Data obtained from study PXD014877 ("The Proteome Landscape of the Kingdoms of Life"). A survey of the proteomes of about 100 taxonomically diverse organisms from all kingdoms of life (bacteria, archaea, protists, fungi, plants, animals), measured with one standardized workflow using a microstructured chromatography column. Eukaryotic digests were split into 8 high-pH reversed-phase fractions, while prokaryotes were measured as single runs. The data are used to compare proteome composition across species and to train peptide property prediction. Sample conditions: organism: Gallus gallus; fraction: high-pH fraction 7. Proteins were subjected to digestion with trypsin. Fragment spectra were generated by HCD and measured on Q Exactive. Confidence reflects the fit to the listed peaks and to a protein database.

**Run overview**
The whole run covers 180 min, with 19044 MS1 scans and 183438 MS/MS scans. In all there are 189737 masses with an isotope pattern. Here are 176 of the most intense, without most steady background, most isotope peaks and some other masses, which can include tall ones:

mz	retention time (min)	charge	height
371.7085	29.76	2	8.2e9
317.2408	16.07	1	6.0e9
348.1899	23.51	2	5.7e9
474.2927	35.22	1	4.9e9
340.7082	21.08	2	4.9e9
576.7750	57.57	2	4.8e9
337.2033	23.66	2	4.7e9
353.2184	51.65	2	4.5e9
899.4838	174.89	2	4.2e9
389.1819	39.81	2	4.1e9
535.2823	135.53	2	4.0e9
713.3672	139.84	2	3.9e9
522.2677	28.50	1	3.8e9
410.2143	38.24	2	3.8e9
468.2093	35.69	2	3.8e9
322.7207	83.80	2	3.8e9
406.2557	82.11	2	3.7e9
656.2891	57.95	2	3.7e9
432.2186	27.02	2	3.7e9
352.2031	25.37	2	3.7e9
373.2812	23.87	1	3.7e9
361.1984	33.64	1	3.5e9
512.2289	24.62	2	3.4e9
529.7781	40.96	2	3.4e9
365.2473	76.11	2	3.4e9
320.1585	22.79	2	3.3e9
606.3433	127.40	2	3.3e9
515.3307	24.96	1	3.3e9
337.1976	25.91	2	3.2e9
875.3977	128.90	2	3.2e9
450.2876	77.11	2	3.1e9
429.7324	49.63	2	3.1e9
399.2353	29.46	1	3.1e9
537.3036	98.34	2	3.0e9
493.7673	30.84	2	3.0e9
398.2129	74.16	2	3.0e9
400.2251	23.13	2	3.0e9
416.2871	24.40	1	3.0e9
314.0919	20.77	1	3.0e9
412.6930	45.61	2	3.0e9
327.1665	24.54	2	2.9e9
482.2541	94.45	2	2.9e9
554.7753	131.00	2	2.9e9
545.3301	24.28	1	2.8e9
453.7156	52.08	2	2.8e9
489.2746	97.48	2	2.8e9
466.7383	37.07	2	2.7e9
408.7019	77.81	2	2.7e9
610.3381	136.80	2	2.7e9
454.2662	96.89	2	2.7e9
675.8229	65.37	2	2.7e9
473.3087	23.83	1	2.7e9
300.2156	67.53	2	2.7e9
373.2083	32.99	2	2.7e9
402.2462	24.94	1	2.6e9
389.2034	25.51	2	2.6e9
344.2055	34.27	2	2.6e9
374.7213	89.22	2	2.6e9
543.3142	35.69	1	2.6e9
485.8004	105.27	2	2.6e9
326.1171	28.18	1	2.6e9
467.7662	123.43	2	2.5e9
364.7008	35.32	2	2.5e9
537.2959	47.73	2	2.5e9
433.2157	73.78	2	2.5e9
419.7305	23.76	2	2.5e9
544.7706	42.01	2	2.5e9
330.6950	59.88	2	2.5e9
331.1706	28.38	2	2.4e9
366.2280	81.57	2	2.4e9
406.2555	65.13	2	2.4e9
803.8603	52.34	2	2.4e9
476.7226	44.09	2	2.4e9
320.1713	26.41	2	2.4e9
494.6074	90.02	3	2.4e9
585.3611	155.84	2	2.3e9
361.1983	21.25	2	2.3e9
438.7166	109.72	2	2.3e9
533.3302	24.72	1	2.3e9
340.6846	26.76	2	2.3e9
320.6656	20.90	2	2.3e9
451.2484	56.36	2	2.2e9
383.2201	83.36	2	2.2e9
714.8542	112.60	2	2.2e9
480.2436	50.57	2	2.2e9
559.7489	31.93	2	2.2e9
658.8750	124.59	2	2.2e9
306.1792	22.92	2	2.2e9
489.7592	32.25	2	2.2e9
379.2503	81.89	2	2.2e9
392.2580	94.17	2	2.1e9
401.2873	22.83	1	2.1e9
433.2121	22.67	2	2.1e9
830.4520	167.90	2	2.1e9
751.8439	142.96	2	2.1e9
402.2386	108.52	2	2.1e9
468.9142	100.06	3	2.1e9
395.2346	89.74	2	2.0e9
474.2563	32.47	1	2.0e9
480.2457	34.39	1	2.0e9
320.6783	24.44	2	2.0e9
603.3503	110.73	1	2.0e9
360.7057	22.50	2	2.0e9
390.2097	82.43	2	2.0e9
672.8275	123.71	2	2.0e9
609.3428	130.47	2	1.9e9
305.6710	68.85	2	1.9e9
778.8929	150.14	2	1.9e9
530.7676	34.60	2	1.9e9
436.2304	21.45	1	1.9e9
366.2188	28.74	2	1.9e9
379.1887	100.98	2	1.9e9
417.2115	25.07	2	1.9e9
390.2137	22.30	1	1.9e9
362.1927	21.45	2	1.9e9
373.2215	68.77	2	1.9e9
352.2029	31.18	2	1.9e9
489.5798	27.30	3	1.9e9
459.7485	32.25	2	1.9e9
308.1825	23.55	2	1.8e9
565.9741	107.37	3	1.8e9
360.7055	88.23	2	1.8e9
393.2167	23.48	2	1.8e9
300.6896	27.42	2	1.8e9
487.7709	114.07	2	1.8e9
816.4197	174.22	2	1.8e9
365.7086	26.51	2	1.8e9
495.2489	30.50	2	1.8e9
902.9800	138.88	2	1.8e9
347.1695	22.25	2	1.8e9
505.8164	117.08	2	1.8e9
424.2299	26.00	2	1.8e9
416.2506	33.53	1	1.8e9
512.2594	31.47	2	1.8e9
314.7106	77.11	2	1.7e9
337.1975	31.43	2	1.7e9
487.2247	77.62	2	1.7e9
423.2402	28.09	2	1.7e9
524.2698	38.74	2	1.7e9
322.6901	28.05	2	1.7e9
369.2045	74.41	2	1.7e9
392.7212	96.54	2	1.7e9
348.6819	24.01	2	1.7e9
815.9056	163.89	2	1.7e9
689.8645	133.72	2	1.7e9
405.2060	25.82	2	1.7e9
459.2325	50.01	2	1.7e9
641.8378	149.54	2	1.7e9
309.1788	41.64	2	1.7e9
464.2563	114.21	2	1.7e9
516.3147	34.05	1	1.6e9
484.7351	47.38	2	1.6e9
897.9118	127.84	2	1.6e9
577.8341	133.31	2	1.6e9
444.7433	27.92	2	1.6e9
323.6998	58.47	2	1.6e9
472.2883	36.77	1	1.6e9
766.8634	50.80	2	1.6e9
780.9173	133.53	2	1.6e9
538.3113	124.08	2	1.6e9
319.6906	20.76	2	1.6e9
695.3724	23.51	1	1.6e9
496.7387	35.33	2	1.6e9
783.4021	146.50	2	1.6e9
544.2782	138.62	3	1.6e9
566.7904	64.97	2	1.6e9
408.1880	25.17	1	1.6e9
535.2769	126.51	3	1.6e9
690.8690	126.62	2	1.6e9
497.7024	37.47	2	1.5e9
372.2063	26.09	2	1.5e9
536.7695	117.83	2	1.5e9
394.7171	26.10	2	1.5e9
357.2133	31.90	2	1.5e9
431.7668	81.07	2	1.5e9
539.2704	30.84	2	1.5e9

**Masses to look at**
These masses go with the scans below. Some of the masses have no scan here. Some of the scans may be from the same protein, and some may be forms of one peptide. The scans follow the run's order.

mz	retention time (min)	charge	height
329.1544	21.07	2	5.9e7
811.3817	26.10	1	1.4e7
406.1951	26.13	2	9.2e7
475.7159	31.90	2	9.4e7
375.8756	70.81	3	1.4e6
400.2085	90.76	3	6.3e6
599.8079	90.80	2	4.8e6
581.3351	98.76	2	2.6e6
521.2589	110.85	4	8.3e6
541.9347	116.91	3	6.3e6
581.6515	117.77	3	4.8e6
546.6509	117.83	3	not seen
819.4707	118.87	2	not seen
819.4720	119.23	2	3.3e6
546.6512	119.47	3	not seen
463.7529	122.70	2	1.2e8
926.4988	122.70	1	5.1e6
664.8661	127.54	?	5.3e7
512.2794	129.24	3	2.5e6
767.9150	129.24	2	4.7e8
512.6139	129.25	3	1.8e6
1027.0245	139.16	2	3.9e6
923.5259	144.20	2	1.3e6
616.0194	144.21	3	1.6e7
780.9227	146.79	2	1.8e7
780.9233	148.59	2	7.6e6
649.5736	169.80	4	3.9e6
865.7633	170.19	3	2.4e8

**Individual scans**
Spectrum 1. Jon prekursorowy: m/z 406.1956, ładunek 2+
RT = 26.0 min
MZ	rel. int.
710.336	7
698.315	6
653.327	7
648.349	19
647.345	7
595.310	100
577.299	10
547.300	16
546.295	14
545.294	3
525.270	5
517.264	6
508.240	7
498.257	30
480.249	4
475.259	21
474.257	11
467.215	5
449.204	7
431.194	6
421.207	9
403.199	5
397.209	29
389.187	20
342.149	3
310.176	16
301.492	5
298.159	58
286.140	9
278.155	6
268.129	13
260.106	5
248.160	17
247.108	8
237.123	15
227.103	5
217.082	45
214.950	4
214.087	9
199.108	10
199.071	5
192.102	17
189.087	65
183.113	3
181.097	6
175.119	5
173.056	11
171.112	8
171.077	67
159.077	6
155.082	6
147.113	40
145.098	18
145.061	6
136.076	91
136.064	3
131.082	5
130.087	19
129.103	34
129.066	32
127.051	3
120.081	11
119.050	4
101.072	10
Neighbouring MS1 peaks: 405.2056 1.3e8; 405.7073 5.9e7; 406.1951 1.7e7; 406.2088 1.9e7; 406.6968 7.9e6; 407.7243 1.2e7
Top candidate: TDPTSYK (prob. 0.95)
From: Mitochondrial 2-oxodicarboxylate carrier (SLC25A21, A0A8V0XKV1)
Fragment annotation: 147.113 y_1, 310.176 y_2, 397.209 y_3, 498.257 y_4, 595.310 y_5, 298.159 y_5^2+, 710.336 y_6, 217.082 b_2, 129.103 y_1-H2O, 130.087 y_1-NH3, 480.249 y_4-H2O, 577.299 y_5-H2O, 199.071 b_2-H2O, 189.087 a_2, 286.140 a_3, 171.112 PT-CO internal, 181.097 PT-H2O internal, 199.108 PT internal, 449.204 PTSY internal, 136.076 imm Y

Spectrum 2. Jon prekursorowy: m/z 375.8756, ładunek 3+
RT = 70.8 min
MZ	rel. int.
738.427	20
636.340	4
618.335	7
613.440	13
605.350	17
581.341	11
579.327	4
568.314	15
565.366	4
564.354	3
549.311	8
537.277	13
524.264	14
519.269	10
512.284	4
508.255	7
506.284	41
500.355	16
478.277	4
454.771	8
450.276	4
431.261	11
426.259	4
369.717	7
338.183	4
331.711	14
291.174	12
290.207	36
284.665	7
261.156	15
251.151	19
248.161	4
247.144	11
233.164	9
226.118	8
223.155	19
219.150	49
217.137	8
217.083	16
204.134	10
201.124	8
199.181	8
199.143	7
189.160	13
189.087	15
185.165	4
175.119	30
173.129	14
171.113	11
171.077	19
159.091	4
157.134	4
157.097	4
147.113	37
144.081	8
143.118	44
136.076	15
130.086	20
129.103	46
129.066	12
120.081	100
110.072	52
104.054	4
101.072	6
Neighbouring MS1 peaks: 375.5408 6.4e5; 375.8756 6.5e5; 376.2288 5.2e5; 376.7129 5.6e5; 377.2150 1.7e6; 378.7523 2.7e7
Top candidate: TDGLGLHGLNK isolated at M+1 (prob. 0.99)
From: Mitochondrial 2-oxodicarboxylate carrier (SLC25A21, A0A8V0XKV1)
Fragment annotation: 147.113 y_1, 261.156 y_2, 431.261 y_4, 284.665 y_5^2+, 738.427 y_7, 369.717 y_7^2+, 426.259 y_8^2+, 454.771 y_9^2+, 512.284 y_10^2+, 217.083 b_2, 129.103 y_1-H2O, 130.086 y_1-NH3, 189.087 a_2, 110.072 imm H

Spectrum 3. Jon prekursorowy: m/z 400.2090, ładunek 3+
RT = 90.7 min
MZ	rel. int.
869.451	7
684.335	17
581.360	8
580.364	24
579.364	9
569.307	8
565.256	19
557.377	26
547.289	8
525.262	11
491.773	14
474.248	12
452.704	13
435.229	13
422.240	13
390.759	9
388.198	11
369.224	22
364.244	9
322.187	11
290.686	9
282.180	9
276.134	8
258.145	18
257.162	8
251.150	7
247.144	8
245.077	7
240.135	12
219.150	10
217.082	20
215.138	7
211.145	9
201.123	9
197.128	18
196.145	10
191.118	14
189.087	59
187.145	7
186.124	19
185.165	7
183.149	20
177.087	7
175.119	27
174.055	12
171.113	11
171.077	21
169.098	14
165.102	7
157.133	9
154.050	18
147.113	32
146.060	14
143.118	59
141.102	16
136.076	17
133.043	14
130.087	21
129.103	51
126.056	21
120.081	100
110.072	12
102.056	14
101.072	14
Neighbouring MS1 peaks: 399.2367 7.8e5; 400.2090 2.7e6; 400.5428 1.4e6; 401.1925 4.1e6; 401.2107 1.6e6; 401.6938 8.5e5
Top candidate: SELK[Carbamidomethyl]DFFQK (prob. 0.85)
From: Ras GTPase-activating protein-binding protein 1 (RCJMB04_1j5, Q5ZMN1)
Fragment annotation: 147.113 y_1, 422.240 y_3, 569.307 y_4, 684.335 y_5, 869.451 y_6, 435.229 y_6^2+, 491.773 y_7^2+, 217.082 b_2, 258.145 b_4^2+, 129.103 y_1-H2O, 130.087 y_1-NH3, 257.162 y_2-H2O, 547.289 y_8-H2O^2+, 189.087 a_2, 101.072 imm Q, 102.056 imm E, 120.081 imm F

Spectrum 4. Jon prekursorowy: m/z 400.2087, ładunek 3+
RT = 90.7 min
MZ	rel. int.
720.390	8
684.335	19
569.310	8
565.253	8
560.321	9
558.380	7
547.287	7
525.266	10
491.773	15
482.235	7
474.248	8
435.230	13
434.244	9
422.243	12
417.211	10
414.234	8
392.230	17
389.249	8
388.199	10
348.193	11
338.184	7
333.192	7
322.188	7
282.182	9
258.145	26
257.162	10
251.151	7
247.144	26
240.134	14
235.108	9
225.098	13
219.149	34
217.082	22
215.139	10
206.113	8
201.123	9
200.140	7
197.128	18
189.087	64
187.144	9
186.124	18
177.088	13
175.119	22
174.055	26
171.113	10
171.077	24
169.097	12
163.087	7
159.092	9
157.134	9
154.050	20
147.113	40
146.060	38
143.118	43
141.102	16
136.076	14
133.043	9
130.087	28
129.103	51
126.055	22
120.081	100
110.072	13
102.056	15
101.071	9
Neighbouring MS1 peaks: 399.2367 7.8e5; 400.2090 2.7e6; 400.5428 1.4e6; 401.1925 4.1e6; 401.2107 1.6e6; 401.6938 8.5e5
The same precursor as scan 3 and at about the same time. Shared peaks include that scan's b_2, b_4^2+, y_1, y_3, y_4, y_5, y_6^2+ and y_7^2+.
Top candidate: SELK[Carbamidomethyl]DFFQK (prob. 0.85)
From: Ras GTPase-activating protein-binding protein 1 (RCJMB04_1j5, Q5ZMN1)
Fragment annotation: 147.113 y_1, 422.243 y_3, 569.310 y_4, 684.335 y_5, 435.230 y_6^2+, 491.773 y_7^2+, 217.082 b_2, 258.145 b_4^2+, 129.103 y_1-H2O, 130.087 y_1-NH3, 257.162 y_2-H2O, 547.287 y_8-H2O^2+, 189.087 a_2, 414.234 LK[Carbamidomethyl]D internal, 101.071 imm Q, 102.056 imm E, 120.081 imm F

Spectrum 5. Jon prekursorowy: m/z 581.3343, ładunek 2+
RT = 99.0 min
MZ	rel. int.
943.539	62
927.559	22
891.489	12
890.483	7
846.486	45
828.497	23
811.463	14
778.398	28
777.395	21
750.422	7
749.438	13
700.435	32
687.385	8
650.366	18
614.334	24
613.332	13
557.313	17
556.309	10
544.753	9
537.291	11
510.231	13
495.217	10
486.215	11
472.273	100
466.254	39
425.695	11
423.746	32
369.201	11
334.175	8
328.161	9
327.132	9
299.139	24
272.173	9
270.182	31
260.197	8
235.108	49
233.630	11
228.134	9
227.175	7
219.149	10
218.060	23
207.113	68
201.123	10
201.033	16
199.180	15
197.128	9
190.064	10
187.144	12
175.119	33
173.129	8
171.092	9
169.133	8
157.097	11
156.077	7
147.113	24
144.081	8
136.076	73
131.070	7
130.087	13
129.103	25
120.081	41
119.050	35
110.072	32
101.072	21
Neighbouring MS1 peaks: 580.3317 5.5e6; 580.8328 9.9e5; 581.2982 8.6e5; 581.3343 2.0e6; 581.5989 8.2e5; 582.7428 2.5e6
Top candidate: SFVQAQQIIK (prob. 0.99)
From: Mitochondrial 2-oxodicarboxylate carrier (SLC25A21, A0A8V0XKV1)
Fragment annotation: 147.113 y_1, 260.197 y_2, 700.435 y_6, 828.497 y_7, 927.559 y_8, 235.108 b_2, 334.175 b_3, 129.103 y_1-H2O, 130.087 y_1-NH3, 811.463 y_7-NH3, 207.113 a_2, 328.161 QAQ internal, 101.072 imm Q, 120.081 imm F

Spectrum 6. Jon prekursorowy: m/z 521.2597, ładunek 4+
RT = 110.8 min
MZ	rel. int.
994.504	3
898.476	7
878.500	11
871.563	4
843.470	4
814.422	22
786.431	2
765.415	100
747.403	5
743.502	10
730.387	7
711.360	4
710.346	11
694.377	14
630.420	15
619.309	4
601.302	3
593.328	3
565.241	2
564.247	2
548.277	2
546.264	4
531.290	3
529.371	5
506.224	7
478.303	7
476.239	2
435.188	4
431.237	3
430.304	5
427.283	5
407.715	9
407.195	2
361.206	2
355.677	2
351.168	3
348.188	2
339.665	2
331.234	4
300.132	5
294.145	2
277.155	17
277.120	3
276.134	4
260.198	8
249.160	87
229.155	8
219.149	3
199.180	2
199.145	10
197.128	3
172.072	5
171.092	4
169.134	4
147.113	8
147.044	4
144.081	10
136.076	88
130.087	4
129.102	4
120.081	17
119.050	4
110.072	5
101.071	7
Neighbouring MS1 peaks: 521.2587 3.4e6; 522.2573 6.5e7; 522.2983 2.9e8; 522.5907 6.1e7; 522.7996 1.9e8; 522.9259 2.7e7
Top candidate: YPDSHQLFVGNLPHDVDK isolated at M+1 (prob. 0.70)
From: Ras GTPase-activating protein-binding protein 1 (RCJMB04_1j5, Q5ZMN1), if the peptide is right
Fragment annotation: 147.113 y_1, 361.206 y_3, 476.239 y_4, 710.346 y_6, 355.677 y_6^2+, 994.504 y_9, 129.102 y_1-H2O, 130.087 y_1-NH3, 101.071 imm Q, 110.072 imm H, 120.081 imm F, 136.076 imm Y

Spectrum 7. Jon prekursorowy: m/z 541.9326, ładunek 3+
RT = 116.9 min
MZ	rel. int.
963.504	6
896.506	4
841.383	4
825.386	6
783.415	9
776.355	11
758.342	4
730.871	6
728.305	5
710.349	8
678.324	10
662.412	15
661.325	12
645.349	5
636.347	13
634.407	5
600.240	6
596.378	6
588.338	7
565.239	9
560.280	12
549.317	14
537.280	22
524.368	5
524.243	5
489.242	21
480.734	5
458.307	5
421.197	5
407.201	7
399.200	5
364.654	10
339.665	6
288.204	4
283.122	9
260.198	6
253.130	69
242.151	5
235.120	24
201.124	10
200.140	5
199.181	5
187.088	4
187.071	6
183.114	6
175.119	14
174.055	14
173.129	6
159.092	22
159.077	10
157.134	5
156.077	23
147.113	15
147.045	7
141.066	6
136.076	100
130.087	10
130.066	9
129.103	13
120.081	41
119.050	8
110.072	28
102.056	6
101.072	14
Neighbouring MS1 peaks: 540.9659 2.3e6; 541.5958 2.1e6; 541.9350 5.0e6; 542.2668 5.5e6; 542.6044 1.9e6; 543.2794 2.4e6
Top candidate: YPDSHQLFVGNLPH (prob. 0.99)
From: Ras GTPase-activating protein-binding protein 1 (RCJMB04_1j5, Q5ZMN1)
Fragment annotation: 156.077 y_1, 253.130 y_2, 537.280 y_5, 636.347 y_6, 783.415 y_7, 896.506 y_8, 730.871 y_13^2+, 600.240 b_5, 728.305 b_6, 364.654 b_6^2+, 841.383 b_7, 421.197 b_7^2+, 235.120 y_2-H2O, 242.151 QL internal, 565.239 PDSHQ internal, 678.324 PDSHQL internal, 101.072 imm Q, 110.072 imm H, 120.081 imm F, 136.076 imm Y

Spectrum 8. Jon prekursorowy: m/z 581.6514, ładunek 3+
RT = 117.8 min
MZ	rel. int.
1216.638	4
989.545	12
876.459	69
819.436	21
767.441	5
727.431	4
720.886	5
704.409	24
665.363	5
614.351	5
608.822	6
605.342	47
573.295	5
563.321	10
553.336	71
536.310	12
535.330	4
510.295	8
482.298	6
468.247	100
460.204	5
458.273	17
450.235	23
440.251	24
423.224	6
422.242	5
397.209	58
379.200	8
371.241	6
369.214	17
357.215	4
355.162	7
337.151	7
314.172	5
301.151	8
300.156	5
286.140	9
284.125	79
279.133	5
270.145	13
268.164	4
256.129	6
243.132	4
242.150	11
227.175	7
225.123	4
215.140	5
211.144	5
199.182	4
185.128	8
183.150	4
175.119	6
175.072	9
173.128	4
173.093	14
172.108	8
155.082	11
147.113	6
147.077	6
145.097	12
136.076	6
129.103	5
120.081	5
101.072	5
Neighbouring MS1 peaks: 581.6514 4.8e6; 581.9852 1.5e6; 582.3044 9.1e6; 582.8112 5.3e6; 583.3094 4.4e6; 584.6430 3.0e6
Top candidate: TALQIASYQGHLDVVK (prob. 0.90)
From: E3 ubiquitin-protein ligase MIB2 (MIB2, Q5ZIJ9)
Fragment annotation: 147.113 y_1, 173.128 y_3^2+, 767.441 y_7, 573.295 y_10^2+, 1216.638 y_11, 608.822 y_11^2+, 665.363 y_12^2+, 173.093 b_2, 129.103 y_1-H2O, 720.886 y_13-NH3^2+, 155.082 b_2-H2O, 268.164 b_3-H2O, 397.209 b_4-NH3, 510.295 b_5-NH3, 145.097 a_2, 101.072 imm Q, 136.076 imm Y

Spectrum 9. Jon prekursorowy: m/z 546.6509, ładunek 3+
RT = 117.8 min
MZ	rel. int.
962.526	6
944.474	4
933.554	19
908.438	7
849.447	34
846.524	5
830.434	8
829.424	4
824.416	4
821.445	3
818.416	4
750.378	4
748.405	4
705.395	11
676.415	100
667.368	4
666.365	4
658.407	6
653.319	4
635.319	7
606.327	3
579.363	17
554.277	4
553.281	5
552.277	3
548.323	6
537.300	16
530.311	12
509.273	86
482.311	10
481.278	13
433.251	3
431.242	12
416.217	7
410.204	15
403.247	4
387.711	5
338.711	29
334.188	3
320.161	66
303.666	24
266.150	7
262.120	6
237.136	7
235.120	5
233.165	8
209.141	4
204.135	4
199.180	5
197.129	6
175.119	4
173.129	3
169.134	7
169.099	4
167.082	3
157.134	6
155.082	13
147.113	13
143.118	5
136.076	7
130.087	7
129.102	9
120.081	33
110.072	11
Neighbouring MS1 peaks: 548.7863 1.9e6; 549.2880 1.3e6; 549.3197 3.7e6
Top candidate: PPSGAVPVSGIPPHVVK (prob. 0.99)
From: Ras GTPase-activating protein-binding protein 1 (RCJMB04_1j5, Q5ZMN1)
Fragment annotation: 147.113 y_1, 173.129 y_3^2+, 482.311 y_4, 579.363 y_5, 676.415 y_6, 338.711 y_6^2+, 846.524 y_8, 933.554 y_9, 410.204 b_5, 509.273 b_6, 606.327 b_7, 705.395 b_8, 849.447 b_10, 962.526 b_11, 129.102 y_1-H2O, 130.087 y_1-NH3, 481.278 a_6, 169.134 VP-CO internal, 197.129 VP internal, 209.141 HV-CO internal, 235.120 PH internal, 237.136 HV internal, 334.188 PHV internal, 431.242 PPHV internal, 530.311 PPHVV internal, 110.072 imm H

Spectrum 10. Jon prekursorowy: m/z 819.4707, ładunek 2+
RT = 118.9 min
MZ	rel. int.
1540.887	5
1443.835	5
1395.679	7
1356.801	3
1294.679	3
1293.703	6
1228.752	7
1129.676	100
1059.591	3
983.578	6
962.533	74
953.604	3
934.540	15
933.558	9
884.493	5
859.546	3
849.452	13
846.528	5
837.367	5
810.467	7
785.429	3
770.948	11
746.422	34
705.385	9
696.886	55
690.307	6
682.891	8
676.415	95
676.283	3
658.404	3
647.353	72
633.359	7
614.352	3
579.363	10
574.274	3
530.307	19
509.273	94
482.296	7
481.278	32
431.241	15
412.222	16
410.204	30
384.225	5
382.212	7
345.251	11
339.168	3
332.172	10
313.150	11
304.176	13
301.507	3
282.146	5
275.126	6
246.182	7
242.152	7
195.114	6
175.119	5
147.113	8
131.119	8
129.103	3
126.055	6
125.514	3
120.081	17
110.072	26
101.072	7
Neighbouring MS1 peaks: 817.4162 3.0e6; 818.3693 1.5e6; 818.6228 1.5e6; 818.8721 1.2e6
The same neutral mass as scan 9, in a different charge state. The peaks in common include that scan's b_6, b_10, b_11, y_1, y_5, y_6, y_8 and y_9.
Top candidate: PPSGAVPVSGIPPHVVK (prob. 0.99)
From: Ras GTPase-activating protein-binding protein 1 (RCJMB04_1j5, Q5ZMN1)
Fragment annotation: 147.113 y_1, 246.182 y_2, 345.251 y_3, 579.363 y_5, 676.415 y_6, 846.528 y_8, 933.558 y_9, 1129.676 y_11, 1228.752 y_12, 1356.801 y_14, 1443.835 y_15, 1540.887 y_16, 770.948 y_16^2+, 195.114 b_2, 282.146 b_3, 339.168 b_4, 410.204 b_5, 509.273 b_6, 849.452 b_10, 962.533 b_11, 1059.591 b_12, 1293.703 b_14, 647.353 b_14^2+, 696.886 b_15^2+, 746.422 b_16^2+, 129.103 y_1-H2O, 382.212 a_5, 481.278 a_6, 934.540 a_11, 810.467 precursor-H2O^2+, 313.150 PSGA internal, 332.172 PPH internal, 412.222 PSGAV internal, 431.241 PPHV internal, 530.307 PPHVV internal, 110.072 imm H

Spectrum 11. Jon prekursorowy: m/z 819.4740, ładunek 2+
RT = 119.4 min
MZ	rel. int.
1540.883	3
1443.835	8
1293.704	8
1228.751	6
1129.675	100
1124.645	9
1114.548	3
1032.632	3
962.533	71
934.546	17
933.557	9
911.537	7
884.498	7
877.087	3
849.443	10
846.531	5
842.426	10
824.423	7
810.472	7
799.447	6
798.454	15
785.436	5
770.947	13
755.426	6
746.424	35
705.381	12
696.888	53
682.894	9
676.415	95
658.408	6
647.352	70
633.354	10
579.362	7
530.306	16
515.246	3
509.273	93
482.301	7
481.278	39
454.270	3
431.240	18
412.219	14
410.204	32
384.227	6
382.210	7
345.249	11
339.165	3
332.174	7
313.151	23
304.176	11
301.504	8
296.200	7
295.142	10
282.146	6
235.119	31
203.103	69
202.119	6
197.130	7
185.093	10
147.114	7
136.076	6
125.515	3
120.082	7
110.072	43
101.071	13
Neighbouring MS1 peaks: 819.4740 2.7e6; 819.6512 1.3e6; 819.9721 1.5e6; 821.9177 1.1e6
Same neutral mass as scan 9, in a different charge state, but 2 min later. Recurring here: that scan's b_10, b_11, y_1, y_4, y_5, y_6, y_8 and y_9.
Top candidate: PPSGAVPVSGIPPHVVK (prob. 0.99)
From: Ras GTPase-activating protein-binding protein 1 (RCJMB04_1j5, Q5ZMN1)
Fragment annotation: 147.114 y_1, 345.249 y_3, 482.301 y_4, 579.362 y_5, 676.415 y_6, 846.531 y_8, 933.557 y_9, 1032.632 y_10, 1129.675 y_11, 1228.751 y_12, 1443.835 y_15, 1540.883 y_16, 770.947 y_16^2+, 282.146 b_3, 339.165 b_4, 410.204 b_5, 509.273 b_6, 705.381 b_8, 849.443 b_10, 962.533 b_11, 1293.704 b_14, 647.352 b_14^2+, 696.888 b_15^2+, 746.424 b_16^2+, 382.210 a_5, 481.278 a_6, 810.472 precursor-H2O^2+, 185.093 PS internal, 197.130 VP internal, 235.119 PH internal, 296.200 VPV internal, 313.151 PSGA internal, 332.174 PPH internal, 412.219 PSGAV internal, 431.240 PPHV internal, 454.270 PVSGI internal, 530.306 PPHVV internal, 110.072 imm H

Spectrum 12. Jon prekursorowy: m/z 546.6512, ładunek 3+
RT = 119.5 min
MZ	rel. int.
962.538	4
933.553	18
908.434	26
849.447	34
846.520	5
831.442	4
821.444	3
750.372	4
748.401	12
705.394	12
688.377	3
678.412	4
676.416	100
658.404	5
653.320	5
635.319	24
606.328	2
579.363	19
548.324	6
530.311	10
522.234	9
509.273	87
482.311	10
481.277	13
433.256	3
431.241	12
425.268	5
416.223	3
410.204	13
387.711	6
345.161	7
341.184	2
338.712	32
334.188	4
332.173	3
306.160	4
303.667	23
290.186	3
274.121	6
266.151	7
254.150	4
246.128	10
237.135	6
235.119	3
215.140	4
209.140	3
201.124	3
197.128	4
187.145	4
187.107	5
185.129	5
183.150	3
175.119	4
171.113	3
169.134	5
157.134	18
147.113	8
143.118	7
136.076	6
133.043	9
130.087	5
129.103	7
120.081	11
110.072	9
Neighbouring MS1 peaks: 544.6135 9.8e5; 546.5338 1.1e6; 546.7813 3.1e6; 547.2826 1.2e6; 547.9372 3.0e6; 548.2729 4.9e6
The same precursor as scan 9, but 2 min later. Shared peaks include scan 9's b_11, y_1, y_4, y_5, y_6, y_6^2+, y_8 and y_9.
Top candidate: PPSGAVPVSGIPPHVVK (prob. 0.99)
From: Ras GTPase-activating protein-binding protein 1 (RCJMB04_1j5, Q5ZMN1)
Fragment annotation: 147.113 y_1, 482.311 y_4, 579.363 y_5, 290.186 y_5^2+, 676.416 y_6, 338.712 y_6^2+, 846.520 y_8, 933.553 y_9, 410.204 b_5, 509.273 b_6, 606.328 b_7, 705.394 b_8, 849.447 b_10, 962.538 b_11, 129.103 y_1-H2O, 130.087 y_1-NH3, 831.442 b_10-H2O, 254.150 a_3, 481.277 a_6, 143.118 AV-CO internal, 169.134 VP-CO internal, 171.113 AV internal, 187.107 VS internal, 197.128 VP internal, 209.140 HV-CO internal, 235.119 PH internal, 237.135 HV internal, 332.173 PPH internal, 334.188 PHV internal, 341.184 PVSG internal, 431.241 PPHV internal, 433.256 PHVV internal, 530.311 PPHVV internal, 110.072 imm H

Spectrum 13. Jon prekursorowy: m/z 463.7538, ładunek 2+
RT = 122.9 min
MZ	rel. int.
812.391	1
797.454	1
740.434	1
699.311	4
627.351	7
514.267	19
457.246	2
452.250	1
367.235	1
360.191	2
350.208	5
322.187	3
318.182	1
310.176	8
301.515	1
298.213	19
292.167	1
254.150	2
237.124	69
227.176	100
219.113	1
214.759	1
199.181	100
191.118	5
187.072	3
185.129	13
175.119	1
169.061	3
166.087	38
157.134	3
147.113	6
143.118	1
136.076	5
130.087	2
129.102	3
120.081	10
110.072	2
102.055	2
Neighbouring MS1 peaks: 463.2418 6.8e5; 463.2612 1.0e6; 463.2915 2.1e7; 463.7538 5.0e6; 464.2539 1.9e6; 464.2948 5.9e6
Top candidate: EGLLGFYK (prob. 0.99)
From: Mitochondrial 2-oxodicarboxylate carrier (SLC25A21, A0A8V0XKV1)
Fragment annotation: 147.113 y_1, 310.176 y_2, 457.246 y_3, 514.267 y_4, 627.351 y_5, 740.434 y_6, 797.454 y_7, 187.072 b_2, 129.102 y_1-H2O, 130.087 y_1-NH3, 292.167 y_2-H2O, 169.061 b_2-H2O, 452.250 b_5-H2O, 102.055 a_1, 120.081 imm F, 136.076 imm Y

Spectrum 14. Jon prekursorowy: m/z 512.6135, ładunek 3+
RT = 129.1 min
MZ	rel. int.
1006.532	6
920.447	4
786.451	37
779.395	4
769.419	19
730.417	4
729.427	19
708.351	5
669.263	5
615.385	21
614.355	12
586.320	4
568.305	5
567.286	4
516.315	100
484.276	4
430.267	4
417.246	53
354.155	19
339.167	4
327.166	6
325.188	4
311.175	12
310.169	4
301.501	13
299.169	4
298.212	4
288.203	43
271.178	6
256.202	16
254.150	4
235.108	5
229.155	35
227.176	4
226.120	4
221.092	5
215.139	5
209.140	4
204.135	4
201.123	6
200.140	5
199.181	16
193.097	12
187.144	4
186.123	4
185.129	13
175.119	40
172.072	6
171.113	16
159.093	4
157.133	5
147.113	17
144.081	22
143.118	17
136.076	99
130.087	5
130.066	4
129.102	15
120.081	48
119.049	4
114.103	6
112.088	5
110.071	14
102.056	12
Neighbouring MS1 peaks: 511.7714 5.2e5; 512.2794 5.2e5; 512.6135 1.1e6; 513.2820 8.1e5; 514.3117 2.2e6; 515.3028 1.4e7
Top candidate: LGSSLAGYGNVVELR isolated at M+1 (prob. 0.99)
From: Ras GTPase-activating protein-binding protein 1 (RCJMB04_1j5, Q5ZMN1)
Fragment annotation: 175.119 y_1, 288.203 y_2, 417.246 y_3, 516.315 y_4, 615.385 y_5, 729.427 y_6, 786.451 y_7, 1006.532 y_9, 171.113 b_2, 586.320 b_7, 920.447 b_10, 271.178 y_2-NH3, 769.419 y_7-NH3, 327.166 b_4-H2O, 568.305 b_7-H2O, 143.118 a_2, 157.133 LA-CO internal, 172.072 GN internal, 185.129 LA internal, 193.097 GY-CO internal, 201.123 SL internal, 221.092 GY internal, 102.056 imm E, 112.088 imm R-NH3, 136.076 imm Y

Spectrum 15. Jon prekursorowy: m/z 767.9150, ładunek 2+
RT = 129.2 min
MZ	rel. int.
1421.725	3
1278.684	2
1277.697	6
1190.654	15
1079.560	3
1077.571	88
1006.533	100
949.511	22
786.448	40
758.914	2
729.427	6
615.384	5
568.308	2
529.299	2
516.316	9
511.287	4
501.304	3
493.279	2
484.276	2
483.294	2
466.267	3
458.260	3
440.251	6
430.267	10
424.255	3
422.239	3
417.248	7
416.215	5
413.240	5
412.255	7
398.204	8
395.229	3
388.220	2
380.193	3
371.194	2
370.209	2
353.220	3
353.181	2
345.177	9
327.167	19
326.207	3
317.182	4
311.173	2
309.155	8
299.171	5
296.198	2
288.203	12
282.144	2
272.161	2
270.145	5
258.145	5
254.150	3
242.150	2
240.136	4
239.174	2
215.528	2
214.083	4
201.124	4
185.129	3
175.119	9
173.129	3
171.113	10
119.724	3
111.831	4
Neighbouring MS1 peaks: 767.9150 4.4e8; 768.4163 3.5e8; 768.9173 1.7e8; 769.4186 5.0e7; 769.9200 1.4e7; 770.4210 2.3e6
Top candidate: LGSSLAGYGNVVELR (prob. 0.99)
From: Ras GTPase-activating protein-binding protein 1 (RCJMB04_1j5, Q5ZMN1)
Fragment annotation: 175.119 y_1, 288.203 y_2, 417.248 y_3, 516.316 y_4, 615.384 y_5, 729.427 y_6, 786.448 y_7, 949.511 y_8, 1006.533 y_9, 1077.571 y_10, 1190.654 y_11, 1277.697 y_12, 171.113 b_2, 258.145 b_3, 345.177 b_4, 458.260 b_5, 529.299 b_6, 240.136 b_3-H2O, 327.167 b_4-H2O, 440.251 b_5-H2O, 511.287 b_6-H2O, 568.308 b_7-H2O, 317.182 a_4, 430.267 a_5, 501.304 a_6, 758.914 precursor-H2O^2+, 173.129 SL-CO internal, 185.129 LA internal, 201.124 SL internal, 242.150 LAG internal, 254.150 SLA-H2O internal, 272.161 SLA internal, 370.209 GNVV internal

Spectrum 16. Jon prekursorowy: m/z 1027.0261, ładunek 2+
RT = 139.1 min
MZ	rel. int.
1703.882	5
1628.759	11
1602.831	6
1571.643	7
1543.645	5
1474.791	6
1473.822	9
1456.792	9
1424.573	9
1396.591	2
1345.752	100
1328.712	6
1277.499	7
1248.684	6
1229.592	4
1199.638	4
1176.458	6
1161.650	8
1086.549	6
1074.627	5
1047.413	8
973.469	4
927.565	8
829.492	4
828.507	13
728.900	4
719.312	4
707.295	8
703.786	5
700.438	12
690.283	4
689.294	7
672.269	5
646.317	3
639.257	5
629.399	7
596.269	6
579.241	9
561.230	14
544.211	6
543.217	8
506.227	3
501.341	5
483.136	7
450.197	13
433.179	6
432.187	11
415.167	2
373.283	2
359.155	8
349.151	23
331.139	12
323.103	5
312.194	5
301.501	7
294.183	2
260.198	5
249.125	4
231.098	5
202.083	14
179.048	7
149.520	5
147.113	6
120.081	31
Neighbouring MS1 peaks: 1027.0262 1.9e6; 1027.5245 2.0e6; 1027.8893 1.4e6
Top candidate: NSFTEQPSSFVQAQQIIK isolated at M+1 (prob. 0.99)
From: Mitochondrial 2-oxodicarboxylate carrier (SLC25A21, A0A8V0XKV1)
Fragment annotation: 147.113 y_1, 260.198 y_2, 373.283 y_3, 501.341 y_4, 629.399 y_5, 700.438 y_6, 828.507 y_7, 927.565 y_8, 1074.627 y_9, 1161.650 y_10, 1248.684 y_11, 1345.752 y_12, 1473.822 y_13, 1602.831 y_14, 1703.882 y_15, 202.083 b_2, 349.151 b_3, 450.197 b_4, 579.241 b_5, 707.295 b_6, 1328.712 y_12-NH3, 1456.792 y_13-NH3, 728.900 y_13-NH3^2+, 331.139 b_3-H2O, 432.187 b_4-H2O, 433.179 b_4-NH3, 561.230 b_5-H2O, 689.294 b_6-H2O, 690.283 b_6-NH3, 231.098 TE internal, 249.125 FT internal, 359.155 TEQ internal, 506.227 FTEQ internal, 646.317 PSSFVQ internal, 120.081 imm F

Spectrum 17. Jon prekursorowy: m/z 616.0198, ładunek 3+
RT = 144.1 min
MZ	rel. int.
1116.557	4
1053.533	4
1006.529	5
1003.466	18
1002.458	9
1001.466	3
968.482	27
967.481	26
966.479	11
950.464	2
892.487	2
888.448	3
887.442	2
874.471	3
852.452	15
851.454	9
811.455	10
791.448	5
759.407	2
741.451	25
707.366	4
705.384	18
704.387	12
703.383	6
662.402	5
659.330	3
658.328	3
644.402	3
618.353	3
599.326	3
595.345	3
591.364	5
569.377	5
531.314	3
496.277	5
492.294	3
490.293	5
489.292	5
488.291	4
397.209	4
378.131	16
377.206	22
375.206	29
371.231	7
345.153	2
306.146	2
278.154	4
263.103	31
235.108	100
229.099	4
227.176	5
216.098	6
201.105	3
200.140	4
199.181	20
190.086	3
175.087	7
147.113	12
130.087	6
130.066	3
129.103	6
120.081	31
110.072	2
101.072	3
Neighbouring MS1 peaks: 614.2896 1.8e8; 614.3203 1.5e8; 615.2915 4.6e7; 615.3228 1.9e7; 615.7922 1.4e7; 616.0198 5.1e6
Top candidate: AIHGLVAETNVPLADVVK (prob. 0.90)
From: Xylulose kinase (XYLB, A0A8V1A9R9)
Fragment annotation: 147.113 y_1, 531.314 y_5, 644.402 y_6, 741.451 y_7, 371.231 y_7^2+, 492.294 b_5, 591.364 b_6, 662.402 b_7, 791.448 b_8, 892.487 b_9, 1006.529 b_10, 129.103 y_1-H2O, 130.087 y_1-NH3, 874.471 b_9-H2O, 110.072 imm H

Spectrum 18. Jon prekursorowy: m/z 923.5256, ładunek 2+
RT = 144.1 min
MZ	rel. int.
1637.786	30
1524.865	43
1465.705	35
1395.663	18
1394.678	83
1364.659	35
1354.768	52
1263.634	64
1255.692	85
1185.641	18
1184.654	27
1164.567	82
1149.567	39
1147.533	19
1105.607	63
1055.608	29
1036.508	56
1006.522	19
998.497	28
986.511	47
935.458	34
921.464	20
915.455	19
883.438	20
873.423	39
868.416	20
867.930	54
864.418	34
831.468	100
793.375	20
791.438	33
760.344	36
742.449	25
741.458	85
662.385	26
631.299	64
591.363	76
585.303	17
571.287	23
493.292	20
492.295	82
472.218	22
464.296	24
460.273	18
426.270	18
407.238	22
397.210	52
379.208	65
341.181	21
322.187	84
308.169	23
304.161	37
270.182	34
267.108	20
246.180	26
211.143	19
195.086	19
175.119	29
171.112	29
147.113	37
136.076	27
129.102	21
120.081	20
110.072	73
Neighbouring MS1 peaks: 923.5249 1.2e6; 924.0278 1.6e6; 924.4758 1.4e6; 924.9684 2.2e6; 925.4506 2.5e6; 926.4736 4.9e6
The same neutral mass as scan 17, at another charge and at about the same time. The peaks in common include scan 17's b_5, b_6, b_8, b_10, y_1 and y_7.
Top candidate: AIHGLVAETNVPLADVVK (prob. 0.99)
From: Xylulose kinase (XYLB, A0A8V1A9R9)
Fragment annotation: 147.113 y_1, 246.180 y_2, 460.273 y_4, 741.458 y_7, 1055.608 y_10, 1184.654 y_11, 1255.692 y_12, 1354.768 y_13, 1524.865 y_15, 831.468 y_16^2+, 322.187 b_3, 379.208 b_4, 492.295 b_5, 591.363 b_6, 662.385 b_7, 791.438 b_8, 1006.522 b_10, 1105.607 b_11, 129.102 y_1-H2O, 1185.641 b_12-NH3, 464.296 a_5, 171.112 GL internal, 195.086 HG internal, 270.182 GLV internal, 397.210 PLAD internal, 407.238 HGLV internal, 110.072 imm H
Further peaks fit a co-eluting peptide: LPGSVMVQTAAFVQDER, charge 2, m/z 924.48; its peaks: 175.119 y_1, 211.143 b_2, 304.161 y_2, 585.303 b_6, 864.418 y_7, 935.458 y_8, 1036.508 y_9, 1164.567 y_10, 1263.634 y_11, 1394.678 y_12

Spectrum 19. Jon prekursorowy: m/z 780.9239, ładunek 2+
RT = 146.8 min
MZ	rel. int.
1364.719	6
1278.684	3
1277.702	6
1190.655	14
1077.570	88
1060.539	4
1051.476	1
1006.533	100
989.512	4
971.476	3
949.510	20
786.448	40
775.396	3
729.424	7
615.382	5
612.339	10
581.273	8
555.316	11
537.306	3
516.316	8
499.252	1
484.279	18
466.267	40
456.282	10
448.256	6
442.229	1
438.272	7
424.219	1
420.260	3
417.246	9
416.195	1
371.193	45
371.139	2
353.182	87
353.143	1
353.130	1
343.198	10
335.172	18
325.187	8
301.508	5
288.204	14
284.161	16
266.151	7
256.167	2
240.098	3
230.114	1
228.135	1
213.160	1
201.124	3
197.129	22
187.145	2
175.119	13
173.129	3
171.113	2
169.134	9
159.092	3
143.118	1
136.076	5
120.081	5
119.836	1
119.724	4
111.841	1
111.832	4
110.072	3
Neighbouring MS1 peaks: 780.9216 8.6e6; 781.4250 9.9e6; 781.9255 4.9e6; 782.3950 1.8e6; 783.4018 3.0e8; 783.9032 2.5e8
Compared with scan 15, the neutral mass is about 26.02 Da heavier. The peaks in common include that scan's y_4, y_5, y_6, y_7, y_8, y_9, y_10 and y_11. Shifted by that mass: that scan's b_2 to 197.129, b_3 to 284.161, b_4 to 371.193, b_5 to 484.279, b_6 to 555.316.
Top candidate: [Delta:H(2)C(2)]-LGSSLAGYGNVVELR (prob. 0.90)
From: Ras GTPase-activating protein-binding protein 1 (RCJMB04_1j5, Q5ZMN1)
Fragment annotation: 175.119 y_1, 288.204 y_2, 417.246 y_3, 516.316 y_4, 615.382 y_5, 729.424 y_6, 786.448 y_7, 949.510 y_8, 1006.533 y_9, 1077.570 y_10, 1190.655 y_11, 1364.719 y_13, 197.129 b_2, 284.161 b_3, 371.193 b_4, 484.279 b_5, 555.316 b_6, 612.339 b_7, 775.396 b_8, 989.512 y_9-NH3, 1060.539 y_10-NH3, 266.151 b_3-H2O, 353.182 b_4-H2O, 466.267 b_5-H2O, 537.306 b_6-H2O, 169.134 a_2, 256.167 a_3, 343.198 a_4, 456.282 a_5, 173.129 SL-CO internal, 201.124 SL internal, 442.229 NVVE internal, 136.076 imm Y

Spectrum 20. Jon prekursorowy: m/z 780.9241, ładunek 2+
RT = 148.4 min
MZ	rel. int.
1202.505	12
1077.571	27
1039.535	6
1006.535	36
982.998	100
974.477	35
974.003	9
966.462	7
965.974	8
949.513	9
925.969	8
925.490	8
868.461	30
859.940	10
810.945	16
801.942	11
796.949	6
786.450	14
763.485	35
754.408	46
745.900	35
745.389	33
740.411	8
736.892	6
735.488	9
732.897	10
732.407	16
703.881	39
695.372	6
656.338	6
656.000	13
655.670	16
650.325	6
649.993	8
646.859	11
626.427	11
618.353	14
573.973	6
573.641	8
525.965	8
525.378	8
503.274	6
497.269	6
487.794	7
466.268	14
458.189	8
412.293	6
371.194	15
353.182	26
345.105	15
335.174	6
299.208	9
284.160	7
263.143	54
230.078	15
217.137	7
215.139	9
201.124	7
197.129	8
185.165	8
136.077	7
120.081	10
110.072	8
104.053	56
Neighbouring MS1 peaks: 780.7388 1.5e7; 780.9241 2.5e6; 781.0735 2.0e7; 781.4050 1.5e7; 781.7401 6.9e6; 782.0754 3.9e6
Same precursor as scan 19, but 2 min later. Shared peaks include that scan's b_2, b_3, b_4, y_7, y_8, y_9 and y_10.
Top candidate: [Delta:H(2)C(2)]-LGSSLAGYGNVVELR (prob. 0.85)
From: Ras GTPase-activating protein-binding protein 1 (RCJMB04_1j5, Q5ZMN1)
Fragment annotation: 786.450 y_7, 949.513 y_8, 1006.535 y_9, 1077.571 y_10, 197.129 b_2, 284.160 b_3, 371.194 b_4, 353.182 b_4-H2O, 466.268 b_5-H2O, 136.077 imm Y

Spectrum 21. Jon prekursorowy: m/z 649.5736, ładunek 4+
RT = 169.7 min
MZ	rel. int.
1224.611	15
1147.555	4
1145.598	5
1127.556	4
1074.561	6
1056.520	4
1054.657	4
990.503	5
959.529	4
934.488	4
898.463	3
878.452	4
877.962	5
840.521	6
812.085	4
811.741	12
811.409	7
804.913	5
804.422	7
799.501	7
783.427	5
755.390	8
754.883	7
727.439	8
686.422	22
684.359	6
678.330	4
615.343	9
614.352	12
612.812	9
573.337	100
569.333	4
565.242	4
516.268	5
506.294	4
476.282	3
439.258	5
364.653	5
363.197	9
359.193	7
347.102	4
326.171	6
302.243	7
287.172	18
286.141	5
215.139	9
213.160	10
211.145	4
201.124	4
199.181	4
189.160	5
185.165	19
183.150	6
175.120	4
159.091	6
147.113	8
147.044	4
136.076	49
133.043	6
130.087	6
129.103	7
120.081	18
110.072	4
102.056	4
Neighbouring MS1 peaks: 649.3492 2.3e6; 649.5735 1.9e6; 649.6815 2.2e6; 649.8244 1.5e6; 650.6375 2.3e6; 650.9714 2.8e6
Top candidate: YPDSHQLFVGNLPHDVDK[Carbamidomethyl]SELK (prob. 0.30)
From: Ras GTPase-activating protein-binding protein 1 (RCJMB04_1j5, Q5ZMN1), if the peptide is right
Fragment annotation: 147.113 y_1, 990.503 y_8, 1127.556 y_9, 1224.611 y_10, 612.812 y_10^2+, 754.883 y_13^2+, 804.422 y_14^2+, 877.962 y_15^2+, 934.488 y_16^2+, 811.409 y_21^3+, 364.653 b_6^2+, 129.103 y_1-H2O, 130.087 y_1-NH3, 102.056 imm E, 110.072 imm H, 120.081 imm F, 136.076 imm Y, 755.390 y_13^2+ M+1, 811.741 y_21^3+ M+1

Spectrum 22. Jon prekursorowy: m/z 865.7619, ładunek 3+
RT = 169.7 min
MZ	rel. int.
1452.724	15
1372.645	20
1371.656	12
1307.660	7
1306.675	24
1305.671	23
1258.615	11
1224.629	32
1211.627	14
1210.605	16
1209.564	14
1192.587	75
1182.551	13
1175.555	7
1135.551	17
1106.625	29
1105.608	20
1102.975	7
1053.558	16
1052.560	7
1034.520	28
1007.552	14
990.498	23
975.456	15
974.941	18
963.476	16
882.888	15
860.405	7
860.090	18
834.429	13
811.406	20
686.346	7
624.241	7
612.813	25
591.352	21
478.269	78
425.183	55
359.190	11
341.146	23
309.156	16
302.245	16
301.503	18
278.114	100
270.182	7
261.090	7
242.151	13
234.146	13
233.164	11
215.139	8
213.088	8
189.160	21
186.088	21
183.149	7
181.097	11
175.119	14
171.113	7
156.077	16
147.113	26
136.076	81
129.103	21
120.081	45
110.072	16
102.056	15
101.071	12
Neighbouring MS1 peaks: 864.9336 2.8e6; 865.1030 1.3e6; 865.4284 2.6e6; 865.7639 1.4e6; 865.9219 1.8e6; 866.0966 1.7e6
Top candidate: no confident match

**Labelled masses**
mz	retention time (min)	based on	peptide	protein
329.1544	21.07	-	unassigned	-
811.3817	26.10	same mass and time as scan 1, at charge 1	TDPTSYK	SLC25A21
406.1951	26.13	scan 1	TDPTSYK	SLC25A21
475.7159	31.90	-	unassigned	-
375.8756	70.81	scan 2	TDGLGLHGLNK isolated at M+1	SLC25A21
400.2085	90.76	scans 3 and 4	SELK[Carbamidomethyl]DFFQK	Ras GTPase-activating protein-binding protein 1 (Q5ZMN1)
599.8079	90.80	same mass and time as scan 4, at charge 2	SELK[Carbamidomethyl]DFFQK	Ras GTPase-activating protein-binding protein 1 (Q5ZMN1)
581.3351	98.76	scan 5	SFVQAQQIIK	SLC25A21
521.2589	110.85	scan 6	YPDSHQLFVGNLPHDVDK isolated at M+1 (uncertain)	Ras GTPase-activating protein-binding protein 1 (Q5ZMN1), if the peptide is right
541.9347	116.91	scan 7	YPDSHQLFVGNLPH	Ras GTPase-activating protein-binding protein 1 (Q5ZMN1)
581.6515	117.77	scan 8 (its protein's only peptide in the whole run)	TALQIASYQGHLDVVK	MIB2 (rests on one peptide)
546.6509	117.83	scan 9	PPSGAVPVSGIPPHVVK	Ras GTPase-activating protein-binding protein 1 (Q5ZMN1)
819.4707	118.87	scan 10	PPSGAVPVSGIPPHVVK	Ras GTPase-activating protein-binding protein 1 (Q5ZMN1)
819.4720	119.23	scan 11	PPSGAVPVSGIPPHVVK	Ras GTPase-activating protein-binding protein 1 (Q5ZMN1)
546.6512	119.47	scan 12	PPSGAVPVSGIPPHVVK	Ras GTPase-activating protein-binding protein 1 (Q5ZMN1)
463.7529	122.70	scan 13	EGLLGFYK	SLC25A21
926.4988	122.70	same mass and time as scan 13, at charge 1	EGLLGFYK	SLC25A21
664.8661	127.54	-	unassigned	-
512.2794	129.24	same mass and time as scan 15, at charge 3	LGSSLAGYGNVVELR	Ras GTPase-activating protein-binding protein 1 (Q5ZMN1)
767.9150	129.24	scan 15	LGSSLAGYGNVVELR	Ras GTPase-activating protein-binding protein 1 (Q5ZMN1)
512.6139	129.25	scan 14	LGSSLAGYGNVVELR isolated at M+1	Ras GTPase-activating protein-binding protein 1 (Q5ZMN1)
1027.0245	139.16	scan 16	NSFTEQPSSFVQAQQIIK isolated at M+1	SLC25A21
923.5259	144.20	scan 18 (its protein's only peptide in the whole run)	AIHGLVAETNVPLADVVK	XYLB (rests on one peptide)
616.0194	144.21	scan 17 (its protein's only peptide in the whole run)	AIHGLVAETNVPLADVVK	XYLB (rests on one peptide)
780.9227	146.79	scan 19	[Delta:H(2)C(2)]-LGSSLAGYGNVVELR	Ras GTPase-activating protein-binding protein 1 (Q5ZMN1)
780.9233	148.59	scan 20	[Delta:H(2)C(2)]-LGSSLAGYGNVVELR	Ras GTPase-activating protein-binding protein 1 (Q5ZMN1)
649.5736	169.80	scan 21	YPDSHQLFVGNLPHDVDK[Carbamidomethyl]SELK (only a guess)	Ras GTPase-activating protein-binding protein 1 (Q5ZMN1), if the peptide is right
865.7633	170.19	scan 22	unassigned	-

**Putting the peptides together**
- Scans 1, 2, 5, 13 and 16: 5 peptides of Mitochondrial 2-oxodicarboxylate carrier (SLC25A21, A0A8V0XKV1). These scans cover residues 131-137, 150-157 and 225-253 of its 385 residues.
- Scans 3, 4, 7, 9, 10, 11, 12, 14, 15, 19 and 20: 4 peptides of Ras GTPase-activating protein-binding protein 1 (RCJMB04_1j5, Q5ZMN1). These scans cover residues 260-276, 335-348 and 353-376 of its 472 residues. Scans 6 and 21 may belong here too.